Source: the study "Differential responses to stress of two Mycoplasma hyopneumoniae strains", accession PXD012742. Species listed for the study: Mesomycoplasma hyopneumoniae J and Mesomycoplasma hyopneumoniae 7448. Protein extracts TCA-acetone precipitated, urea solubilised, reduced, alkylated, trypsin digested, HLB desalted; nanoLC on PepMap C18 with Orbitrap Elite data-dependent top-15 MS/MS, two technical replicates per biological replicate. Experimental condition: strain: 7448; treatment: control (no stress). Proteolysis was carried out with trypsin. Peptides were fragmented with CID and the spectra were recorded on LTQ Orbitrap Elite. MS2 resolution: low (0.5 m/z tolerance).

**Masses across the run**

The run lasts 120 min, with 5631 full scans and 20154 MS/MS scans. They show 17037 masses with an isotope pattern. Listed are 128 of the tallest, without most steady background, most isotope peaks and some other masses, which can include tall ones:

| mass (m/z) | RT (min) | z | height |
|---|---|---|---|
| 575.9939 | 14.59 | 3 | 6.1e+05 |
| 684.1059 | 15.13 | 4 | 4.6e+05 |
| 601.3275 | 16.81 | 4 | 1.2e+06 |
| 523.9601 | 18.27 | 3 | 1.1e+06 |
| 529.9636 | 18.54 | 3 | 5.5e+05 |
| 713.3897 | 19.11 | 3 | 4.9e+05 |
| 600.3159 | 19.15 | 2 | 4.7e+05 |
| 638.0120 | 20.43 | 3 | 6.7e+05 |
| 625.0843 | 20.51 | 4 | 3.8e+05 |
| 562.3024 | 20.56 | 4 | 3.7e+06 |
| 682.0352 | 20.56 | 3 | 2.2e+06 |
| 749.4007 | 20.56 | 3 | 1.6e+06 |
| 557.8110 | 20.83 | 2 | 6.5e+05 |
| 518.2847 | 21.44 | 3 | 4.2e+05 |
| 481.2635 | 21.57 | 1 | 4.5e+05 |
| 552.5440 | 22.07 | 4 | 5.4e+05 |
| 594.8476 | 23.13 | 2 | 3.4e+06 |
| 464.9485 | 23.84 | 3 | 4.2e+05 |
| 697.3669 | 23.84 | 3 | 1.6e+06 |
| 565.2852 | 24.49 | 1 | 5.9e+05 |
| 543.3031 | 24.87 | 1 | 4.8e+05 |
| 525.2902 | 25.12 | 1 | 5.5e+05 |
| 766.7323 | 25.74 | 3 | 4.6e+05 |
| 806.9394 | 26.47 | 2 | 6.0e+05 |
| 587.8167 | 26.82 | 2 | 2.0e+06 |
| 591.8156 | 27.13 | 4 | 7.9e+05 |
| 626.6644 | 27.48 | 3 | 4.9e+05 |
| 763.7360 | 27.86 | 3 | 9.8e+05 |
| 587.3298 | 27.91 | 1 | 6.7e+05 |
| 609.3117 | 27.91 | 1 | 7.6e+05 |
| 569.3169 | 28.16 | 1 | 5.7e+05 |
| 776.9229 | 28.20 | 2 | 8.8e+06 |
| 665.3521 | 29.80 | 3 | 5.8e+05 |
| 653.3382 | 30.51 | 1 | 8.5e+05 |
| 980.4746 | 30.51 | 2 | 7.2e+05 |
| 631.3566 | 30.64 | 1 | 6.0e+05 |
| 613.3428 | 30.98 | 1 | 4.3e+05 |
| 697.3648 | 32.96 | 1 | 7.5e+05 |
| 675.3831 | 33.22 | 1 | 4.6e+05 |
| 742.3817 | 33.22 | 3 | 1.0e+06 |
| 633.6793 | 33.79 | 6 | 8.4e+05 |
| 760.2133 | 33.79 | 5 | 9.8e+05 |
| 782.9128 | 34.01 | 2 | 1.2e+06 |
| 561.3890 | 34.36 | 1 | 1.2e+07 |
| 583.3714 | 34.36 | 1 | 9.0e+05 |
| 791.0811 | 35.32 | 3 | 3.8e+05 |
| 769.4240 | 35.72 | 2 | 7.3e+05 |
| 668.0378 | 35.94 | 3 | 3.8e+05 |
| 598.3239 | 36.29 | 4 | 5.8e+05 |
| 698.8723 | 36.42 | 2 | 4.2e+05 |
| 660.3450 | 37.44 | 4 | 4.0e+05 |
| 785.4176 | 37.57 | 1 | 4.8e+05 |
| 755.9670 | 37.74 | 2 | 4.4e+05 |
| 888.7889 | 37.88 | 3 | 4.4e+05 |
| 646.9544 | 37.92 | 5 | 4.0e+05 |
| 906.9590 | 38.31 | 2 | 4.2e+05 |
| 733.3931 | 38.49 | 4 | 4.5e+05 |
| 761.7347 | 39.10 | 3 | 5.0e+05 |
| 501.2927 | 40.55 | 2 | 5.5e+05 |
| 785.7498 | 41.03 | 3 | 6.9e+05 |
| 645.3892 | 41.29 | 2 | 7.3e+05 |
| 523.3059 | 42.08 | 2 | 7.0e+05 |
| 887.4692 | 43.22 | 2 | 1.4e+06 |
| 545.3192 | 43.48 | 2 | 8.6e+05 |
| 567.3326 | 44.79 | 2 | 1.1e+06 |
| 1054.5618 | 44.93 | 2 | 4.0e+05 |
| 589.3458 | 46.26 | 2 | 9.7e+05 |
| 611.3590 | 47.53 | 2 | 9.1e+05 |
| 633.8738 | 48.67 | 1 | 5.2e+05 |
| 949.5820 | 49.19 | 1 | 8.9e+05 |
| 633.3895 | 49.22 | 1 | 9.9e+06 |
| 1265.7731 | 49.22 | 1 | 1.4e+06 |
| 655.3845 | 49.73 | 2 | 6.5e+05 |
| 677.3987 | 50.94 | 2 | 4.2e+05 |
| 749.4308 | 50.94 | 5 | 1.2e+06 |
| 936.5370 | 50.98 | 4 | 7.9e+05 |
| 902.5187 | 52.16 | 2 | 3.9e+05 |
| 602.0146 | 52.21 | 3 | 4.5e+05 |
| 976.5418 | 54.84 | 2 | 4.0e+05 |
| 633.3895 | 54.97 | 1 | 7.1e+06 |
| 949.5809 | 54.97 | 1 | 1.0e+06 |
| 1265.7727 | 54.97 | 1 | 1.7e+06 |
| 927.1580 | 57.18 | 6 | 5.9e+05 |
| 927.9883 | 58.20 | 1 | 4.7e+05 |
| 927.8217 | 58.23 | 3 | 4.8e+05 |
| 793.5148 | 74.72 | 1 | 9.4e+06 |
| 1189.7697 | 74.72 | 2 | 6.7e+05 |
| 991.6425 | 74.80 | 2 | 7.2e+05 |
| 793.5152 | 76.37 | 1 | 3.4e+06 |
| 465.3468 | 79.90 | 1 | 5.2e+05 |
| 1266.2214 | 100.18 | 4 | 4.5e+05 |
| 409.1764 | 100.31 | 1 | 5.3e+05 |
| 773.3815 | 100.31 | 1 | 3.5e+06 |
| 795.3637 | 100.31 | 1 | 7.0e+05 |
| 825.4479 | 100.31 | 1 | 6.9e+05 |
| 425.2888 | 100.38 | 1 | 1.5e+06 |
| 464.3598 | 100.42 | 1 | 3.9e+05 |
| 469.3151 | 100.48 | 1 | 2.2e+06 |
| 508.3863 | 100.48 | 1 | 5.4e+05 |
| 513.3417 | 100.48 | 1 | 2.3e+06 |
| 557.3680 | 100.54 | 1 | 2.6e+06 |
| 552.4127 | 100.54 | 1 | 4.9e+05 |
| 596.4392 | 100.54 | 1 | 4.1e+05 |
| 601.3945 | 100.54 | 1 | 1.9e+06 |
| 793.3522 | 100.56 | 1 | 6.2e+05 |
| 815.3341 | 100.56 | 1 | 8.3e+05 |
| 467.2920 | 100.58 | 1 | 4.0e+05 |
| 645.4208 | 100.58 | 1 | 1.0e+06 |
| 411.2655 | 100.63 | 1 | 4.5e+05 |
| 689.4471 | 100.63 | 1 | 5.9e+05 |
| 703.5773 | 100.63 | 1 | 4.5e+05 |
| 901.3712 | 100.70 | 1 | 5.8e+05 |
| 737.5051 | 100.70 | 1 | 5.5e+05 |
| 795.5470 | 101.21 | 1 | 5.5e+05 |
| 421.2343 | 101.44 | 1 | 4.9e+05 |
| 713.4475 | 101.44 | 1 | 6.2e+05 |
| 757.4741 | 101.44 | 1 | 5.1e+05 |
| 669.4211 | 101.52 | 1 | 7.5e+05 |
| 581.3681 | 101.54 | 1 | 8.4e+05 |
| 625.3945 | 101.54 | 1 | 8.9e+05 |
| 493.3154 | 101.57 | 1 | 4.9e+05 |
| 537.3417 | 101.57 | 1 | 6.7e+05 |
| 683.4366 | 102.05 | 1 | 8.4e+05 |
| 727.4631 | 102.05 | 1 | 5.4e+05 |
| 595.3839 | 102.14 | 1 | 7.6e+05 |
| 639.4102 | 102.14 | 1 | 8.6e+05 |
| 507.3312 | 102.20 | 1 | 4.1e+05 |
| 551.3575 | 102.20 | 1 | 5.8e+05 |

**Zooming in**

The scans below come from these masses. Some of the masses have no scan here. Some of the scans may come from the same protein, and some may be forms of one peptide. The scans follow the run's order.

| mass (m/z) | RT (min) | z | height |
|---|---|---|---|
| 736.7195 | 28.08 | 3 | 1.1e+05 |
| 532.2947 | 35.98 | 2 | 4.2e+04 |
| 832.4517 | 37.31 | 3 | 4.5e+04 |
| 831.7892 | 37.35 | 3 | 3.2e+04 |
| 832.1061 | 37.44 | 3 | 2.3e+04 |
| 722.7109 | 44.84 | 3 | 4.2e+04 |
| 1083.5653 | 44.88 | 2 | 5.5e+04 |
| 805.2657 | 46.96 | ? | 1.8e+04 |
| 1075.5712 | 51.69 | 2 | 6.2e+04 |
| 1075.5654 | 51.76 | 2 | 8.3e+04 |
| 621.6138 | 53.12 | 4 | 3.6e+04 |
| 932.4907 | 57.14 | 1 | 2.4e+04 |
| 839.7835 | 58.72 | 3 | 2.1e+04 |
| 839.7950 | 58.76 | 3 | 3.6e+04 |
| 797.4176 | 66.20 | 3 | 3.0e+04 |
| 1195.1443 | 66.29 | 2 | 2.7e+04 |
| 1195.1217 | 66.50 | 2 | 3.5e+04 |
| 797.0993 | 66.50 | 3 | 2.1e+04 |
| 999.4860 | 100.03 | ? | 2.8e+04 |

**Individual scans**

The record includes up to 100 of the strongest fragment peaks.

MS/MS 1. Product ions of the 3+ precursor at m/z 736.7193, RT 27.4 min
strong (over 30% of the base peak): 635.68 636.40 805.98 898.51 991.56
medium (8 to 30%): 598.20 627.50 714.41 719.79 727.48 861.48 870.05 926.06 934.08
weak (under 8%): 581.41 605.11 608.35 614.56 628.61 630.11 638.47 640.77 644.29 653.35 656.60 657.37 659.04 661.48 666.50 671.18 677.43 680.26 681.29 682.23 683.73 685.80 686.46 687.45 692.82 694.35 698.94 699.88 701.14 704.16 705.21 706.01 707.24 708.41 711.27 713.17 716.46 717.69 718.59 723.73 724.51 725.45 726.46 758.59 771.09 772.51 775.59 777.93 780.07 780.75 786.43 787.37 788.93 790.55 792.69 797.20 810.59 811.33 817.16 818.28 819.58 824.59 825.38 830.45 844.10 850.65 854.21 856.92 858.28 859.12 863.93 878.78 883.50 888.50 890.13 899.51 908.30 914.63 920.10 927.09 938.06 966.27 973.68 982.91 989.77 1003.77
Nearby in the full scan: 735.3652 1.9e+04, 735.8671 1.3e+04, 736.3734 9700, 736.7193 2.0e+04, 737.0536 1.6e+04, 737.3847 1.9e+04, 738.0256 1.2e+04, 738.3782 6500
Annotated peaks: 805.98 y14++, 870.05 y15++, 898.51 y16++, 934.08 y17++, 991.56 y18++, 598.20 b6
Rank 1: IIDAGQPLSLQVHPDDQYAK
Match confidence: confident
Source protein: Mannose-6-phosphate isomerase (MHP7448_0494, Q4A7M9)

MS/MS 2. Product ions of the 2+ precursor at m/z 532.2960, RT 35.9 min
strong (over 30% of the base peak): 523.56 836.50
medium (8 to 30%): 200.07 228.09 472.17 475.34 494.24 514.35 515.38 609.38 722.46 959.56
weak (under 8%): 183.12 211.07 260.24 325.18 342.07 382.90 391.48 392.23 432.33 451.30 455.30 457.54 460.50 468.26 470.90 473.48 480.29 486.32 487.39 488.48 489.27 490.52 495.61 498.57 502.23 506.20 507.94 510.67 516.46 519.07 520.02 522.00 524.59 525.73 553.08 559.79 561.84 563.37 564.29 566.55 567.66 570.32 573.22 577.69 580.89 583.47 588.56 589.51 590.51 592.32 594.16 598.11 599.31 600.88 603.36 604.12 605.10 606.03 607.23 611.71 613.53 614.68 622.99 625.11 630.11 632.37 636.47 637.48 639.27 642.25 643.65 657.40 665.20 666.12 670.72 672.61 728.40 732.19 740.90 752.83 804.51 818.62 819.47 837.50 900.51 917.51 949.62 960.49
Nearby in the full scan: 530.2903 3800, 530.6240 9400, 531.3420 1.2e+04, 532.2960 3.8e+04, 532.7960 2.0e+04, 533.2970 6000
Annotated peaks: 494.24 y4, 609.38 y5, 722.46 y6, 836.50 y7, 475.34 y8++, 228.09 b2, 455.30 b4, 570.32 b5, 657.40 b6, 917.51 b8, 592.32 y5-NH3, 819.47 y7-NH3, 211.07 b2-NH3, 325.18 b3-NH3, 900.51 b8-NH3, 200.07 a2, 523.56 p-H2O++, 837.50 y7 isotope
Rank 1: NLNLDSFIK
Match confidence: confident
Source protein: Signal recognition particle protein (ffh, Q4A8V5)

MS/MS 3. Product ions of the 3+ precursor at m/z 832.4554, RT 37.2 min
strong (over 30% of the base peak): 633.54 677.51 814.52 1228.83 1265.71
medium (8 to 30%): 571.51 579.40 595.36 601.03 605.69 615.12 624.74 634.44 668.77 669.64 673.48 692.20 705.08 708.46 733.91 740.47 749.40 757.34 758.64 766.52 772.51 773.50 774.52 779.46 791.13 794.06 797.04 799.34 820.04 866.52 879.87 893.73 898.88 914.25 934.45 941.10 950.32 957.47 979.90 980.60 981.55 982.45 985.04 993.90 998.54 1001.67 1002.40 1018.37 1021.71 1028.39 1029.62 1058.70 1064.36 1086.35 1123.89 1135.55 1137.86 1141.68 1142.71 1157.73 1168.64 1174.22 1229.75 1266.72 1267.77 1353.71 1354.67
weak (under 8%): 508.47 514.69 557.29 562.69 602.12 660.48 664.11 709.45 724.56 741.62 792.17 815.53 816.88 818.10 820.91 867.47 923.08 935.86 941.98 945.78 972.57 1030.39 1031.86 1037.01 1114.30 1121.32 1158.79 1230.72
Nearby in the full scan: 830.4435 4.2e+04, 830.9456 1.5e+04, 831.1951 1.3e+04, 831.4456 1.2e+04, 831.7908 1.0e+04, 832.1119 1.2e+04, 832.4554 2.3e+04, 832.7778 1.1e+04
Annotated peaks: 508.47 y4, 595.36 y5, 708.46 y6, 779.46 y7, 866.52 y8, 980.60 y9, 1168.64 y11, 1265.71 y12, 633.54 y12++, 740.47 b7, 1157.73 b12, 579.40 b12++, 1228.83 b13, 615.12 b13++, 692.20 b15++, 814.52 b17++, 893.73 b19++, 950.32 b20++, 1123.89 b23++, 1174.22 b24++, 709.45 y6 isotope, 867.47 y8 isotope, 981.55 y9 isotope, 1158.79 b12 isotope, 1229.75 b13 isotope, 1266.72 y12 isotope
Rank 1: SKKIGILTSGGDAPGMNSAISFLTK as its M+2 isotope
Match confidence: probable
Source protein: ATP-dependent 6-phosphofructokinase (pfkA, Q4A8Q3)

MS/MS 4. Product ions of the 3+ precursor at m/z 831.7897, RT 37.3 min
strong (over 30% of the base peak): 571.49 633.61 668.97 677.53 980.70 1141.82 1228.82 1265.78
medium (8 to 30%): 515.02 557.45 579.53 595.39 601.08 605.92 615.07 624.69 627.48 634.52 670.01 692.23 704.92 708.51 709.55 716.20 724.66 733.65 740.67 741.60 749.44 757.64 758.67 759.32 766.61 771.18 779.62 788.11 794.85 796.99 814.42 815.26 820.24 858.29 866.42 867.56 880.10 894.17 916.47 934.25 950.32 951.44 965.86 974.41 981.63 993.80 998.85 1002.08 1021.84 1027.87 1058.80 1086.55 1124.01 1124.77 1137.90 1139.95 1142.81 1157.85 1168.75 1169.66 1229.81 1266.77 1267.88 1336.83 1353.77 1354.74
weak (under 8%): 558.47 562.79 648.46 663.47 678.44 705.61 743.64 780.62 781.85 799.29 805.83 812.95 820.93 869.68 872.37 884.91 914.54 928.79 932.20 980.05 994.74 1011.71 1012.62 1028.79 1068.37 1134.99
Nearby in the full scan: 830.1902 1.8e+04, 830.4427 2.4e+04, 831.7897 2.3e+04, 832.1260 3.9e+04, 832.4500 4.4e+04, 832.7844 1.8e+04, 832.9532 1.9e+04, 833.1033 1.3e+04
Annotated peaks: 595.39 y5, 708.51 y6, 779.62 y7, 980.70 y9, 1168.75 y11, 1265.78 y12, 633.61 y12++, 1336.83 y13, 668.97 y13++, 934.25 y19++, 1139.95 y23++, 627.48 b6, 740.67 b7, 928.79 b9, 579.53 b12++, 1228.82 b13, 615.07 b13++, 663.47 b14++, 692.23 b15++, 757.64 b16++, 814.42 b17++, 858.29 b18++, 950.32 b20++, 993.80 b21++, 709.55 y6 isotope, 780.62 y7 isotope, 981.63 y9 isotope, 1169.66 y11 isotope, 1229.81 b13 isotope, 1266.77 y12 isotope
Rank 1: SKKIGILTSGGDAPGMNSAISFLTK
Match confidence: confident
Source protein: ATP-dependent 6-phosphofructokinase (pfkA, Q4A8Q3)

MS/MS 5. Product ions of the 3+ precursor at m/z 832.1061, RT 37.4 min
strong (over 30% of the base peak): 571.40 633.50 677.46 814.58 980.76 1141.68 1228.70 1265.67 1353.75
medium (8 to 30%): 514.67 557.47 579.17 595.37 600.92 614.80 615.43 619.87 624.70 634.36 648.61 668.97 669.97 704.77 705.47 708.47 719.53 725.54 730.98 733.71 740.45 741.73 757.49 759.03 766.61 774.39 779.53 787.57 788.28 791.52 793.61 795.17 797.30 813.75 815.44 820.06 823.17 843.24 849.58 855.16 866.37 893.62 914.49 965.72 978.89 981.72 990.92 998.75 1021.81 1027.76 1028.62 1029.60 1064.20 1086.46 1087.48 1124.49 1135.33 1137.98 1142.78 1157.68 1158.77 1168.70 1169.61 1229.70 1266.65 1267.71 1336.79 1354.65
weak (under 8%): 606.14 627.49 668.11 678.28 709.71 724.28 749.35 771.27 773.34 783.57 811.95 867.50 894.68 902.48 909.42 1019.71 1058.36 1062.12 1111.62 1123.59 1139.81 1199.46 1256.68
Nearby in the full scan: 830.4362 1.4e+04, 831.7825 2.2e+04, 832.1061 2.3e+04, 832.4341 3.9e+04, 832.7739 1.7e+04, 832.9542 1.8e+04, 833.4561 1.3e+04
Annotated peaks: 595.37 y5, 708.47 y6, 779.53 y7, 980.76 y9, 1111.62 y10, 1168.70 y11, 1265.67 y12, 633.50 y12++, 1336.79 y13, 668.97 y13++, 783.57 y16++, 627.49 b6, 740.45 b7, 1157.68 b12, 1228.70 b13, 614.80 b13++, 757.49 b16++, 814.58 b17++, 893.62 b19++, 1123.59 b23++, 981.72 y9 isotope, 1158.77 b12 isotope, 1169.61 y11 isotope, 1229.70 b13 isotope, 1266.65 y12 isotope
Rank 1: SKKIGILTSGGDAPGMNSAISFLTK as its M+1 isotope
Match confidence: probable
Source protein: ATP-dependent 6-phosphofructokinase (pfkA, Q4A8Q3)

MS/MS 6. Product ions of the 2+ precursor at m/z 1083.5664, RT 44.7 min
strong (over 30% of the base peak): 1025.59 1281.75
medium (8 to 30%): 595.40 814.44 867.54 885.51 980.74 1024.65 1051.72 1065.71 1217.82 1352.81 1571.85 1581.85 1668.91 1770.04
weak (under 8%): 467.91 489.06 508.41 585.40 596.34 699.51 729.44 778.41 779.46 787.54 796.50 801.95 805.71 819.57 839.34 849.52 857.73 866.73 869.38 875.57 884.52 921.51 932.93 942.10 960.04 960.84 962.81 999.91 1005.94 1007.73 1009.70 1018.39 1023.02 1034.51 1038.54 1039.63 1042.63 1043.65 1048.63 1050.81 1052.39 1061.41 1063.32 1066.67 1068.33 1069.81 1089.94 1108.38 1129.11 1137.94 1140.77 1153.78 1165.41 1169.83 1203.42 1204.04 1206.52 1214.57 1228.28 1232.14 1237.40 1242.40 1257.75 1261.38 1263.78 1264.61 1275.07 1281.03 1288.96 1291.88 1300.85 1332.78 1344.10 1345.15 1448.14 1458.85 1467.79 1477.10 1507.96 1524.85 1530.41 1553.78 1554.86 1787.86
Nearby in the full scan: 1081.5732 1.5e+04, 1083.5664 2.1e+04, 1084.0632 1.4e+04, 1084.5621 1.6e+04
Against scan 4, this peptide measures about 327.23 Da lighter. The peaks in common include scan 4's y5, y7 and y9.
Annotated peaks: 508.41 y4, 595.40 y5, 779.46 y7, 866.73 y8, 980.74 y9, 1281.75 y12, 1352.81 y13, 1467.79 y14, 1524.85 y15, 1581.85 y16, 1668.91 y17, 1770.04 y18, 585.40 b6, 699.51 b8, 814.44 b9, 885.51 b10, 1039.63 b12, 1300.85 b14, 1458.85 b16, 1571.85 b17, 849.52 y8-NH3, 1263.78 y12-H2O, 796.50 b9-H2O, 867.54 b10-H2O, 1553.78 b17-H2O, 1787.86 b19-H2O, 596.34 y5 isotope
Rank 1: IGILTSGGDAPGM(+15.99)NSAISFLTK
Match confidence: probable
Source protein: ATP-dependent 6-phosphofructokinase (pfkA, Q4A8Q3)

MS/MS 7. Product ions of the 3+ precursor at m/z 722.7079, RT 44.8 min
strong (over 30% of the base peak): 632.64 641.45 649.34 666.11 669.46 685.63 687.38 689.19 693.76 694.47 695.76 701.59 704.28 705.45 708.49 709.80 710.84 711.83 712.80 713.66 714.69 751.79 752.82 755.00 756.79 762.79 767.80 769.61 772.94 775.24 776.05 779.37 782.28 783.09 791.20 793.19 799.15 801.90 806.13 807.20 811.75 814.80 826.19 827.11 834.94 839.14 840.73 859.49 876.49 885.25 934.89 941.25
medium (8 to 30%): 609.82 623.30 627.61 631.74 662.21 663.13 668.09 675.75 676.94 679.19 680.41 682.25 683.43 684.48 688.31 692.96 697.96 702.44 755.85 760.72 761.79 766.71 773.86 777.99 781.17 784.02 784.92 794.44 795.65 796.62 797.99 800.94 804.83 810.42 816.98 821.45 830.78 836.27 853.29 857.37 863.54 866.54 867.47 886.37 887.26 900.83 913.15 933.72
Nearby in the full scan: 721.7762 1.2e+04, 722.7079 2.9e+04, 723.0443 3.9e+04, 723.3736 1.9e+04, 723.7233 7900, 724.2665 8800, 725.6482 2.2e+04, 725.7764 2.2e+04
Against scan 4, the neutral mass is about 327.25 Da lighter. Recurring here: that scan's y6 and y7. Moved by the same mass, divided by the ion's charge: scan 4's b18++ to 694.47 (b15++ here).
Annotated peaks: 708.49 y6, 779.37 y7, 866.54 y8, 641.45 y12++, 676.94 y13++, 762.79 y15++, 834.94 y17++, 694.47 b15++, 885.25 y18++ or b10
Rank 1: IGILTSGGDAPGM(+15.99)NSAISFLTK
Match confidence: probable
Source protein: ATP-dependent 6-phosphofructokinase (pfkA, Q4A8Q3)

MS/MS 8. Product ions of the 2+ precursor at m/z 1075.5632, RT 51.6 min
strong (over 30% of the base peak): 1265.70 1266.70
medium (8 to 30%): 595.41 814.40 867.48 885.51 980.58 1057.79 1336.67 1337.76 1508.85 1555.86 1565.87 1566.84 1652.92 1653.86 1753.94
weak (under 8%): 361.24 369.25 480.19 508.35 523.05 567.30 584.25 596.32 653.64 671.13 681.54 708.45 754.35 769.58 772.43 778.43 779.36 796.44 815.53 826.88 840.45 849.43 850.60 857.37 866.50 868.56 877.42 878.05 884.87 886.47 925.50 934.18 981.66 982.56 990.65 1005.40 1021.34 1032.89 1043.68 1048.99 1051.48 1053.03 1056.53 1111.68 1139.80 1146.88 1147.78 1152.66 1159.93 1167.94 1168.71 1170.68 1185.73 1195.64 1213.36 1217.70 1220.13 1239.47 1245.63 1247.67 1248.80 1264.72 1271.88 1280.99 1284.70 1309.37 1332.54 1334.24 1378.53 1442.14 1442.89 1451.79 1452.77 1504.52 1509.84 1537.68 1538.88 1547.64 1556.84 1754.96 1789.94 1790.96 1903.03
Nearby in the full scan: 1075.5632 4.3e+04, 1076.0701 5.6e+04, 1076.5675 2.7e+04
Relative to scan 6, the neutral mass is about 16.01 Da lighter. The peaks in common include scan 6's b9, b10, y4, y5, y8 and y9. Moved by the same mass: that scan's b14 to 1284.70, b16 to 1442.89, b17 to 1555.86, y12 to 1265.70, y13 to 1336.67.
Annotated peaks: 361.24 y3, 508.35 y4, 595.41 y5, 708.45 y6, 866.50 y8, 980.58 y9, 1111.68 y10, 1168.71 y11, 1265.70 y12, 1336.67 y13, 1451.79 y14, 1508.85 y15, 1565.87 y16, 1652.92 y17, 1753.94 y18, 934.18 y19++, 814.40 b9, 885.51 b10, 982.56 b11, 1170.68 b13, 1284.70 b14, 1442.89 b16, 1555.86 b17, 1789.94 b19, 1903.03 b20, 1247.67 y12-H2O, 681.54 b8-H2O, 796.44 b9-H2O, 867.48 b10-H2O, 1152.66 b13-H2O, 596.32 y5 isotope, 815.53 b9 isotope, 868.56 b10-H2O isotope, 886.47 b10 isotope, 981.66 y9 isotope, 1266.70 y12 isotope, 1337.76 y13 isotope, 1452.77 y14 isotope, 1509.84 y15 isotope, 1556.84 b17 isotope, 1566.84 y16 isotope, 1653.86 y17 isotope, 1754.96 y18 isotope, 1790.96 b19 isotope
Rank 1: IGILTSGGDAPGMNSAISFLTK
Match confidence: confident
Source protein: ATP-dependent 6-phosphofructokinase (pfkA, Q4A8Q3)

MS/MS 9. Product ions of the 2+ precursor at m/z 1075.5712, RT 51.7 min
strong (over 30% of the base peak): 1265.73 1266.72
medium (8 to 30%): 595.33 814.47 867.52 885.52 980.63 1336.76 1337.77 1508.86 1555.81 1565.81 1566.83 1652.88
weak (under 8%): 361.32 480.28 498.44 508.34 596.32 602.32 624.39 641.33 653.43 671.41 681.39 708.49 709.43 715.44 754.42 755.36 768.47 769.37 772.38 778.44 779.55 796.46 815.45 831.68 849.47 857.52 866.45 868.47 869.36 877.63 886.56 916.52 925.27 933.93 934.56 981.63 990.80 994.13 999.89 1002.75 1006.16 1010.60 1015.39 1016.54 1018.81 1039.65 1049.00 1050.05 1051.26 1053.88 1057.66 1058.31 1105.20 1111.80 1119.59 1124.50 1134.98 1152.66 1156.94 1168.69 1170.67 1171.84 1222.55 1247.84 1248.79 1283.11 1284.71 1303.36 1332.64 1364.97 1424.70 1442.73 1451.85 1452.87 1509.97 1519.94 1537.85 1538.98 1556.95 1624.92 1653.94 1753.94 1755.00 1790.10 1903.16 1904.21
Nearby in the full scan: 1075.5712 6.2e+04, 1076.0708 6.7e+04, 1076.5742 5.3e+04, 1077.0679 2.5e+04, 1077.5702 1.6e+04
Same precursor as scan 8 and at about the same time. The peaks in common include scan 8's y12, y13, y14, y15, y16, y17, y18 and y19++.
Annotated peaks: 361.32 y3, 508.34 y4, 595.33 y5, 708.49 y6, 779.55 y7, 866.45 y8, 980.63 y9, 1168.69 y11, 1265.73 y12, 1336.76 y13, 1451.85 y14, 1508.86 y15, 1565.81 y16, 1652.88 y17, 1753.94 y18, 877.63 y18++, 933.93 y19++, 814.47 b9, 885.52 b10, 1039.65 b12, 1170.67 b13, 1284.71 b14, 1442.73 b16, 1555.81 b17, 1903.16 b20, 849.47 y8-NH3, 1247.84 y12-H2O, 681.39 b8-H2O, 796.46 b9-H2O, 867.52 b10-H2O, 1537.85 b17-H2O, 1624.92 b18-H2O, 671.41 a8, 596.32 y5 isotope, 709.43 y6 isotope, 815.45 b9 isotope, 868.47 b10-H2O isotope, 886.56 b10 isotope, 981.63 y9 isotope, 1171.84 b13 isotope, 1266.72 y12 isotope, 1337.77 y13 isotope, 1452.87 y14 isotope, 1509.97 y15 isotope, 1538.98 b17-H2O isotope, 1556.95 b17 isotope, 1566.83 y16 isotope, 1653.94 y17 isotope, 1755.00 y18 isotope, 1904.21 b20 isotope
Rank 1: IGILTSGGDAPGMNSAISFLTK
Match confidence: confident
Source protein: ATP-dependent 6-phosphofructokinase (pfkA, Q4A8Q3)

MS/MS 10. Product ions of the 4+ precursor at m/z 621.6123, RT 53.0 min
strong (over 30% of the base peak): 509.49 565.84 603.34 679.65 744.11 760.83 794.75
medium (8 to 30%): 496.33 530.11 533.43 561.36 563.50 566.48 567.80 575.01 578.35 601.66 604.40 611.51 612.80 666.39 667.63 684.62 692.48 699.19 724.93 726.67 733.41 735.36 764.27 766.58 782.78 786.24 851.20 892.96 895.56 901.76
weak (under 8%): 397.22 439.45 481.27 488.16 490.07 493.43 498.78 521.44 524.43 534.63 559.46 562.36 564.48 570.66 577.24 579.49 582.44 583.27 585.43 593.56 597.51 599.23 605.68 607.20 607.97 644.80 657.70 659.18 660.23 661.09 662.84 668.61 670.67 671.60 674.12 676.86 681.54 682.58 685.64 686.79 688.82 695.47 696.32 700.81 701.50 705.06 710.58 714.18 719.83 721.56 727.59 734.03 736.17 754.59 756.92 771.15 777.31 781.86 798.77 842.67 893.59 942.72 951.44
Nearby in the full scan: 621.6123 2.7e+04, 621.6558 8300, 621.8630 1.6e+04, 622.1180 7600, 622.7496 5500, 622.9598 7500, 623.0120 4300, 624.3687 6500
Annotated peaks: 509.49 y9++, 565.84 y10++, 679.65 y12++, 744.11 y13++, 794.75 y14++, 851.20 y15++, 901.76 y16++, 601.66 y16+++, 582.44 b6, 563.50 b11++, 733.41 b14++, 611.51 b12-H2O++, 895.56 b9 or b17++
Rank 1: GKPSVIVTITENILPNLKEFAAK as its M+1 isotope
Match confidence: possible
Runners-up: GKPSVIVTITENILPN(+0.98)LKEFAAK, unlikely; GKPSVIVTITEN(+0.98)ILPNLKEFAAK, unlikely
Source protein: ATP-dependent 6-phosphofructokinase (pfkA, Q4A8Q3), if the peptide is right

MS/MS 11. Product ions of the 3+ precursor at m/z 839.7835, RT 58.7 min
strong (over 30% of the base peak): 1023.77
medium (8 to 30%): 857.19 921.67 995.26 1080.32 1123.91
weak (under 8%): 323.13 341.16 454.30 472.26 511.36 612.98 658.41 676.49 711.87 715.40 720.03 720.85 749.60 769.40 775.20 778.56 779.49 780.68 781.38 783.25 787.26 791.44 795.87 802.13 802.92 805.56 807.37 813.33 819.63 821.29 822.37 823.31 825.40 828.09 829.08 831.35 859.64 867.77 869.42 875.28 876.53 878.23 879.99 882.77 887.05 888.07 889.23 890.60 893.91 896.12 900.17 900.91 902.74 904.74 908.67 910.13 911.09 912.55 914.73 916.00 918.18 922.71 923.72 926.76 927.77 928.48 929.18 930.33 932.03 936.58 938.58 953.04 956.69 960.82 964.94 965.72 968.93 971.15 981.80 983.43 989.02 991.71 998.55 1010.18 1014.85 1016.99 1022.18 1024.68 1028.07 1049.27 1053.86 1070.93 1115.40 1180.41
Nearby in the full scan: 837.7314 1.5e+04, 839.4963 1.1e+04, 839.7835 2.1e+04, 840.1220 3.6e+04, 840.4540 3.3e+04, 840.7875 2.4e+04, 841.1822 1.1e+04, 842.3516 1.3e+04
Annotated peaks: 857.19 y15++, 921.67 y16++, 995.26 y17++, 1023.77 y18++, 1080.32 y19++, 1123.91 y20++, 749.60 y20+++, 1180.41 y21++, 890.60 y8-NH3, 341.16 b4-H2O
Rank 1: SALSLGFEPYLIFDGYSGIIARK
Match confidence: probable
Source protein: ATP-dependent 6-phosphofructokinase (pfkA, Q4A8Q3)

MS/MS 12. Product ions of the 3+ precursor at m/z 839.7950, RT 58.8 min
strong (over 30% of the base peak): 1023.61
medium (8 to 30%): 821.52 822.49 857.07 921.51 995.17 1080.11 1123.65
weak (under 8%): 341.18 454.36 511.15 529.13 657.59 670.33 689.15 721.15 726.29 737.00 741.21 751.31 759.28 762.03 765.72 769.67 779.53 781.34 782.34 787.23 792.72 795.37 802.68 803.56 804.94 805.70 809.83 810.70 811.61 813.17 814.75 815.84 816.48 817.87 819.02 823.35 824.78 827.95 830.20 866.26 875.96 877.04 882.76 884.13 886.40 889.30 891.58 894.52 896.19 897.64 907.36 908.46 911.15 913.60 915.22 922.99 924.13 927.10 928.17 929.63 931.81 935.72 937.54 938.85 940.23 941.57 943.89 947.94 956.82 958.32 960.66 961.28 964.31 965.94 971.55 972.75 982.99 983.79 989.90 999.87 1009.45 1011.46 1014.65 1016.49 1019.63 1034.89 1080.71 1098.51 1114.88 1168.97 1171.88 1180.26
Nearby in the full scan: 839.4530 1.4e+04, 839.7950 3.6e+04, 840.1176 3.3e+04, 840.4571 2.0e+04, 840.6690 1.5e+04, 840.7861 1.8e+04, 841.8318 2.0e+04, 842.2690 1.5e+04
The same precursor as scan 11 and at about the same time. Recurring here: that scan's y15++, y16++, y17++, y18++, y19++ and y20++.
Annotated peaks: 857.07 y15++, 921.51 y16++, 995.17 y17++, 1023.61 y18++, 1080.11 y19++, 1123.65 y20++
Rank 1: SALSLGFEPYLIFDGYSGIIARK
Match confidence: confident
Source protein: ATP-dependent 6-phosphofructokinase (pfkA, Q4A8Q3)

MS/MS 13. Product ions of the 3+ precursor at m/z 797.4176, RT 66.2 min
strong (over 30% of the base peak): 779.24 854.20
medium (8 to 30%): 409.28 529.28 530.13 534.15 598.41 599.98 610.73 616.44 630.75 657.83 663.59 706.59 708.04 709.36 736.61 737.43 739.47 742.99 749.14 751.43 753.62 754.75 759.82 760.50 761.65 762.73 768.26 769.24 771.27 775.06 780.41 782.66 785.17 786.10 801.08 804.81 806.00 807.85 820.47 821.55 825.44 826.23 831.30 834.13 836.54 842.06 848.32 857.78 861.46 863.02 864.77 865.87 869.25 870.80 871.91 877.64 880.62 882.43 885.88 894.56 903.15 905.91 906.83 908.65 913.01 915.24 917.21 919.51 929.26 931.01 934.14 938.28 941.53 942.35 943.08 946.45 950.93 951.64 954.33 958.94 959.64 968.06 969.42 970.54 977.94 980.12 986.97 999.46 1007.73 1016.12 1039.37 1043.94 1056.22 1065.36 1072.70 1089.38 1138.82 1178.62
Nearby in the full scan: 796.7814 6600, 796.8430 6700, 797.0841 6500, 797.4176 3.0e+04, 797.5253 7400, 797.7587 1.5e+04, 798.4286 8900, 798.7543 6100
Annotated peaks: 616.44 y6, 779.24 y7, 836.54 y8, 951.64 y9, 1178.62 b11, 806.00 b15++, 1072.70 b20++, 529.28 y5 or b6, 931.01 y16++ or b17++, 959.64 y17++ or b18++, 1016.12 y18++ or b19++, 780.41 y7 isotope
Rank 1: SALSLGFEPYLIFDGYSGIIAR as its M+1 isotope
Match confidence: probable
Source protein: ATP-dependent 6-phosphofructokinase (pfkA, Q4A8Q3)

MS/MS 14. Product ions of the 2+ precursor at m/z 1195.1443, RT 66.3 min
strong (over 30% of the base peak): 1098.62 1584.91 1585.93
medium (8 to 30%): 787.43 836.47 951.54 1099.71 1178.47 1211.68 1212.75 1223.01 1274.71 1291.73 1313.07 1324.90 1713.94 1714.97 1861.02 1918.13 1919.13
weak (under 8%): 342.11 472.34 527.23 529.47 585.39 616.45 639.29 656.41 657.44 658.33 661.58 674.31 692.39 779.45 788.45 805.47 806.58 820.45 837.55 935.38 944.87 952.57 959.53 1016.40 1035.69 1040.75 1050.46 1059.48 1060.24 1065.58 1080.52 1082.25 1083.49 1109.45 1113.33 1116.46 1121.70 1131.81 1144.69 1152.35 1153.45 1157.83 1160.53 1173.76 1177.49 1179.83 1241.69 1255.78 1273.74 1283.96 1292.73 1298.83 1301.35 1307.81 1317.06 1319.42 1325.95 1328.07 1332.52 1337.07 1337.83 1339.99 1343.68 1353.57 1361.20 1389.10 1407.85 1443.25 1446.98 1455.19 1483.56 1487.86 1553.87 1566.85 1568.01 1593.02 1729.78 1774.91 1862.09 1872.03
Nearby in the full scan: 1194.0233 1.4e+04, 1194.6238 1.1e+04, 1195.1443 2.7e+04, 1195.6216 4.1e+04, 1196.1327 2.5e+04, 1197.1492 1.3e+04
Annotated peaks: 616.45 y6, 779.45 y7, 836.47 y8, 951.54 y9, 1098.62 y10, 1211.68 y11, 1324.90 y12, 1487.86 y13, 1584.91 y14, 1713.94 y15, 1861.02 y16, 1918.13 y17, 805.47 b8, 1065.58 b10, 1178.47 b11, 1291.73 b12, 1553.87 b14, 1080.52 y10-H2O, 1307.81 y12-NH3, 1566.85 y14-H2O, 787.43 b8-H2O, 1273.74 b12-H2O, 1274.71 b12-NH3, 806.58 b8 isotope, 837.55 y8 isotope, 952.57 y9 isotope, 1099.71 y10 isotope, 1212.75 y11 isotope, 1292.73 b12 isotope, 1325.95 y12 isotope, 1568.01 y14-H2O isotope, 1585.93 y14 isotope, 1714.97 y15 isotope, 1862.09 y16 isotope, 1919.13 y17 isotope
Rank 1: SALSLGFEPYLIFDGYSGIIAR
Match confidence: probable
Source protein: ATP-dependent 6-phosphofructokinase (pfkA, Q4A8Q3)

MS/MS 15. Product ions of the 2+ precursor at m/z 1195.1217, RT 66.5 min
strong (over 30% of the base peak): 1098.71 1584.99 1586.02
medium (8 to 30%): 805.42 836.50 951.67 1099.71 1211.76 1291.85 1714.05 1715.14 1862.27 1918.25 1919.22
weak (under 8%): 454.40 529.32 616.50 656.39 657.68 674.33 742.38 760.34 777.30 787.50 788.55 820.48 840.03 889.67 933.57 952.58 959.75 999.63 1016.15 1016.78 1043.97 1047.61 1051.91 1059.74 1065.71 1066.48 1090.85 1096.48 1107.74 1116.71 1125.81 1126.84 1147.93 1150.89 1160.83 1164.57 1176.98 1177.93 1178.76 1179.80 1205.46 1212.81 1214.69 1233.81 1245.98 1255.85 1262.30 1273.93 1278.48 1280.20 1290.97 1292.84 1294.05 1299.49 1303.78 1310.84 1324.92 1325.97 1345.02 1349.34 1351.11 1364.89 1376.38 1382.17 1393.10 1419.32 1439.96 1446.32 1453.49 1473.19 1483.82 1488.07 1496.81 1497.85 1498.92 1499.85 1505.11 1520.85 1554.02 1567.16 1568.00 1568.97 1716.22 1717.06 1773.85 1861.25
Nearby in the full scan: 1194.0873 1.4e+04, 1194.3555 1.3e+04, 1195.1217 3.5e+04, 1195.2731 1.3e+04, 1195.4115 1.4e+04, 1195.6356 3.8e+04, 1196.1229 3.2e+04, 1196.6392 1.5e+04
The same precursor as scan 14 and at about the same time. Recurring here: scan 14's y8, y9, y10, y11, y12, y14, y15 and y17.
Annotated peaks: 616.50 y6, 836.50 y8, 951.67 y9, 1098.71 y10, 1211.76 y11, 1324.92 y12, 1584.99 y14, 1714.05 y15, 1918.25 y17, 1059.74 y19++, 805.42 b8, 1065.71 b10, 1178.76 b11, 1291.85 b12, 1554.02 b14, 1568.00 y14-NH3, 787.50 b8-H2O, 1047.61 b10-H2O, 1160.83 b11-H2O, 1273.93 b12-H2O, 952.58 y9 isotope, 1099.71 y10 isotope, 1179.80 b11 isotope, 1212.81 y11 isotope, 1292.84 b12 isotope, 1325.97 y12 isotope, 1568.97 y14-NH3 isotope, 1586.02 y14 isotope, 1715.14 y15 isotope, 1919.22 y17 isotope
Rank 1: SALSLGFEPYLIFDGYSGIIAR
Match confidence: confident
Source protein: ATP-dependent 6-phosphofructokinase (pfkA, Q4A8Q3)

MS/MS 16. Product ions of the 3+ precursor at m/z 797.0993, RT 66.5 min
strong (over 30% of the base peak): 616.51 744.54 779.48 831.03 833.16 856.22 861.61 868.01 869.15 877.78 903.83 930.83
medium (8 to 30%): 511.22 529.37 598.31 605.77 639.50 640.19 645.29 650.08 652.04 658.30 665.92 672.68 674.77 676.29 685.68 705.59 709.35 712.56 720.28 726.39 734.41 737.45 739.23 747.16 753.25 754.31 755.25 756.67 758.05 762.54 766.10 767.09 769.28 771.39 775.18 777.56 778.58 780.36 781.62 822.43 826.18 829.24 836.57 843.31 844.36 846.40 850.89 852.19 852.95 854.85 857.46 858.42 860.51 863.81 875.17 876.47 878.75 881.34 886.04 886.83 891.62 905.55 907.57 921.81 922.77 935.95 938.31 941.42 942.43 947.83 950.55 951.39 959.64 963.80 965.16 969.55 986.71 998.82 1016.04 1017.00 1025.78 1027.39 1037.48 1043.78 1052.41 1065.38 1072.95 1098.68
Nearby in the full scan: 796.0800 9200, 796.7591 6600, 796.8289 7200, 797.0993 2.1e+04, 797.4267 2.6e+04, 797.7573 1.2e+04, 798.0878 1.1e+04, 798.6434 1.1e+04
The same neutral mass as scan 14, in a different charge state and at about the same time. The peaks in common include that scan's y6, y7, y8 and y10.
Annotated peaks: 616.51 y6, 779.48 y7, 836.57 y8, 1098.68 y10, 744.54 y13++, 529.37 y5 or b6, 930.83 b17++ or y16++, 959.64 b18++ or y17++, 1016.04 b19++ or y18++, 780.36 y7 isotope
Rank 1: SALSLGFEPYLIFDGYSGIIAR
Match confidence: probable
Source protein: ATP-dependent 6-phosphofructokinase (pfkA, Q4A8Q3)

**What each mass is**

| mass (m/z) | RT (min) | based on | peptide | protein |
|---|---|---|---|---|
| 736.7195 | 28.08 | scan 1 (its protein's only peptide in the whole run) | IIDAGQPLSLQVHPDDQYAK | Mannose-6-phosphate isomerase (Q4A7M9) (rests on one peptide) |
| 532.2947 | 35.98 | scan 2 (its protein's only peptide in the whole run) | NLNLDSFIK | ffh (rests on one peptide) |
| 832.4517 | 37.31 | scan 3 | SKKIGILTSGGDAPGMNSAISFLTK as its M+2 isotope | pfkA |
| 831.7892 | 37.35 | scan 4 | SKKIGILTSGGDAPGMNSAISFLTK | pfkA |
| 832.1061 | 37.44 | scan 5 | SKKIGILTSGGDAPGMNSAISFLTK as its M+1 isotope | pfkA |
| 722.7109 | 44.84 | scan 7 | IGILTSGGDAPGM(+15.99)NSAISFLTK | pfkA |
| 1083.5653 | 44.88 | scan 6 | IGILTSGGDAPGM(+15.99)NSAISFLTK | pfkA |
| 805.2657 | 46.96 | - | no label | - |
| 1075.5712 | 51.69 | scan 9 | IGILTSGGDAPGMNSAISFLTK | pfkA |
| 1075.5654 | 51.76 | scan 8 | IGILTSGGDAPGMNSAISFLTK | pfkA |
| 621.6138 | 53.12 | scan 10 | GKPSVIVTITENILPNLKEFAAK as its M+1 isotope (only a guess) | pfkA, if the peptide is right |
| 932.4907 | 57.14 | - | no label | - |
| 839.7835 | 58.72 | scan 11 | SALSLGFEPYLIFDGYSGIIARK | pfkA |
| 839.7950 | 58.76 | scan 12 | SALSLGFEPYLIFDGYSGIIARK | pfkA |
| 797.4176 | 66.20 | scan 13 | SALSLGFEPYLIFDGYSGIIAR as its M+1 isotope | pfkA |
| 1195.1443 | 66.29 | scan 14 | SALSLGFEPYLIFDGYSGIIAR | pfkA |
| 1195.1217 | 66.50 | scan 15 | SALSLGFEPYLIFDGYSGIIAR | pfkA |
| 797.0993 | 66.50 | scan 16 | SALSLGFEPYLIFDGYSGIIAR | pfkA |
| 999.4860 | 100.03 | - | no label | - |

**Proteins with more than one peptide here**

- Scans 3, 4, 5, 6, 7, 8, 9, 11, 12, 13, 14, 15 and 16: 4 peptides of ATP-dependent 6-phosphofructokinase (pfkA, Q4A8Q3). These scans cover residues 2-49 of its 322 residues. Scan 10 may belong here too.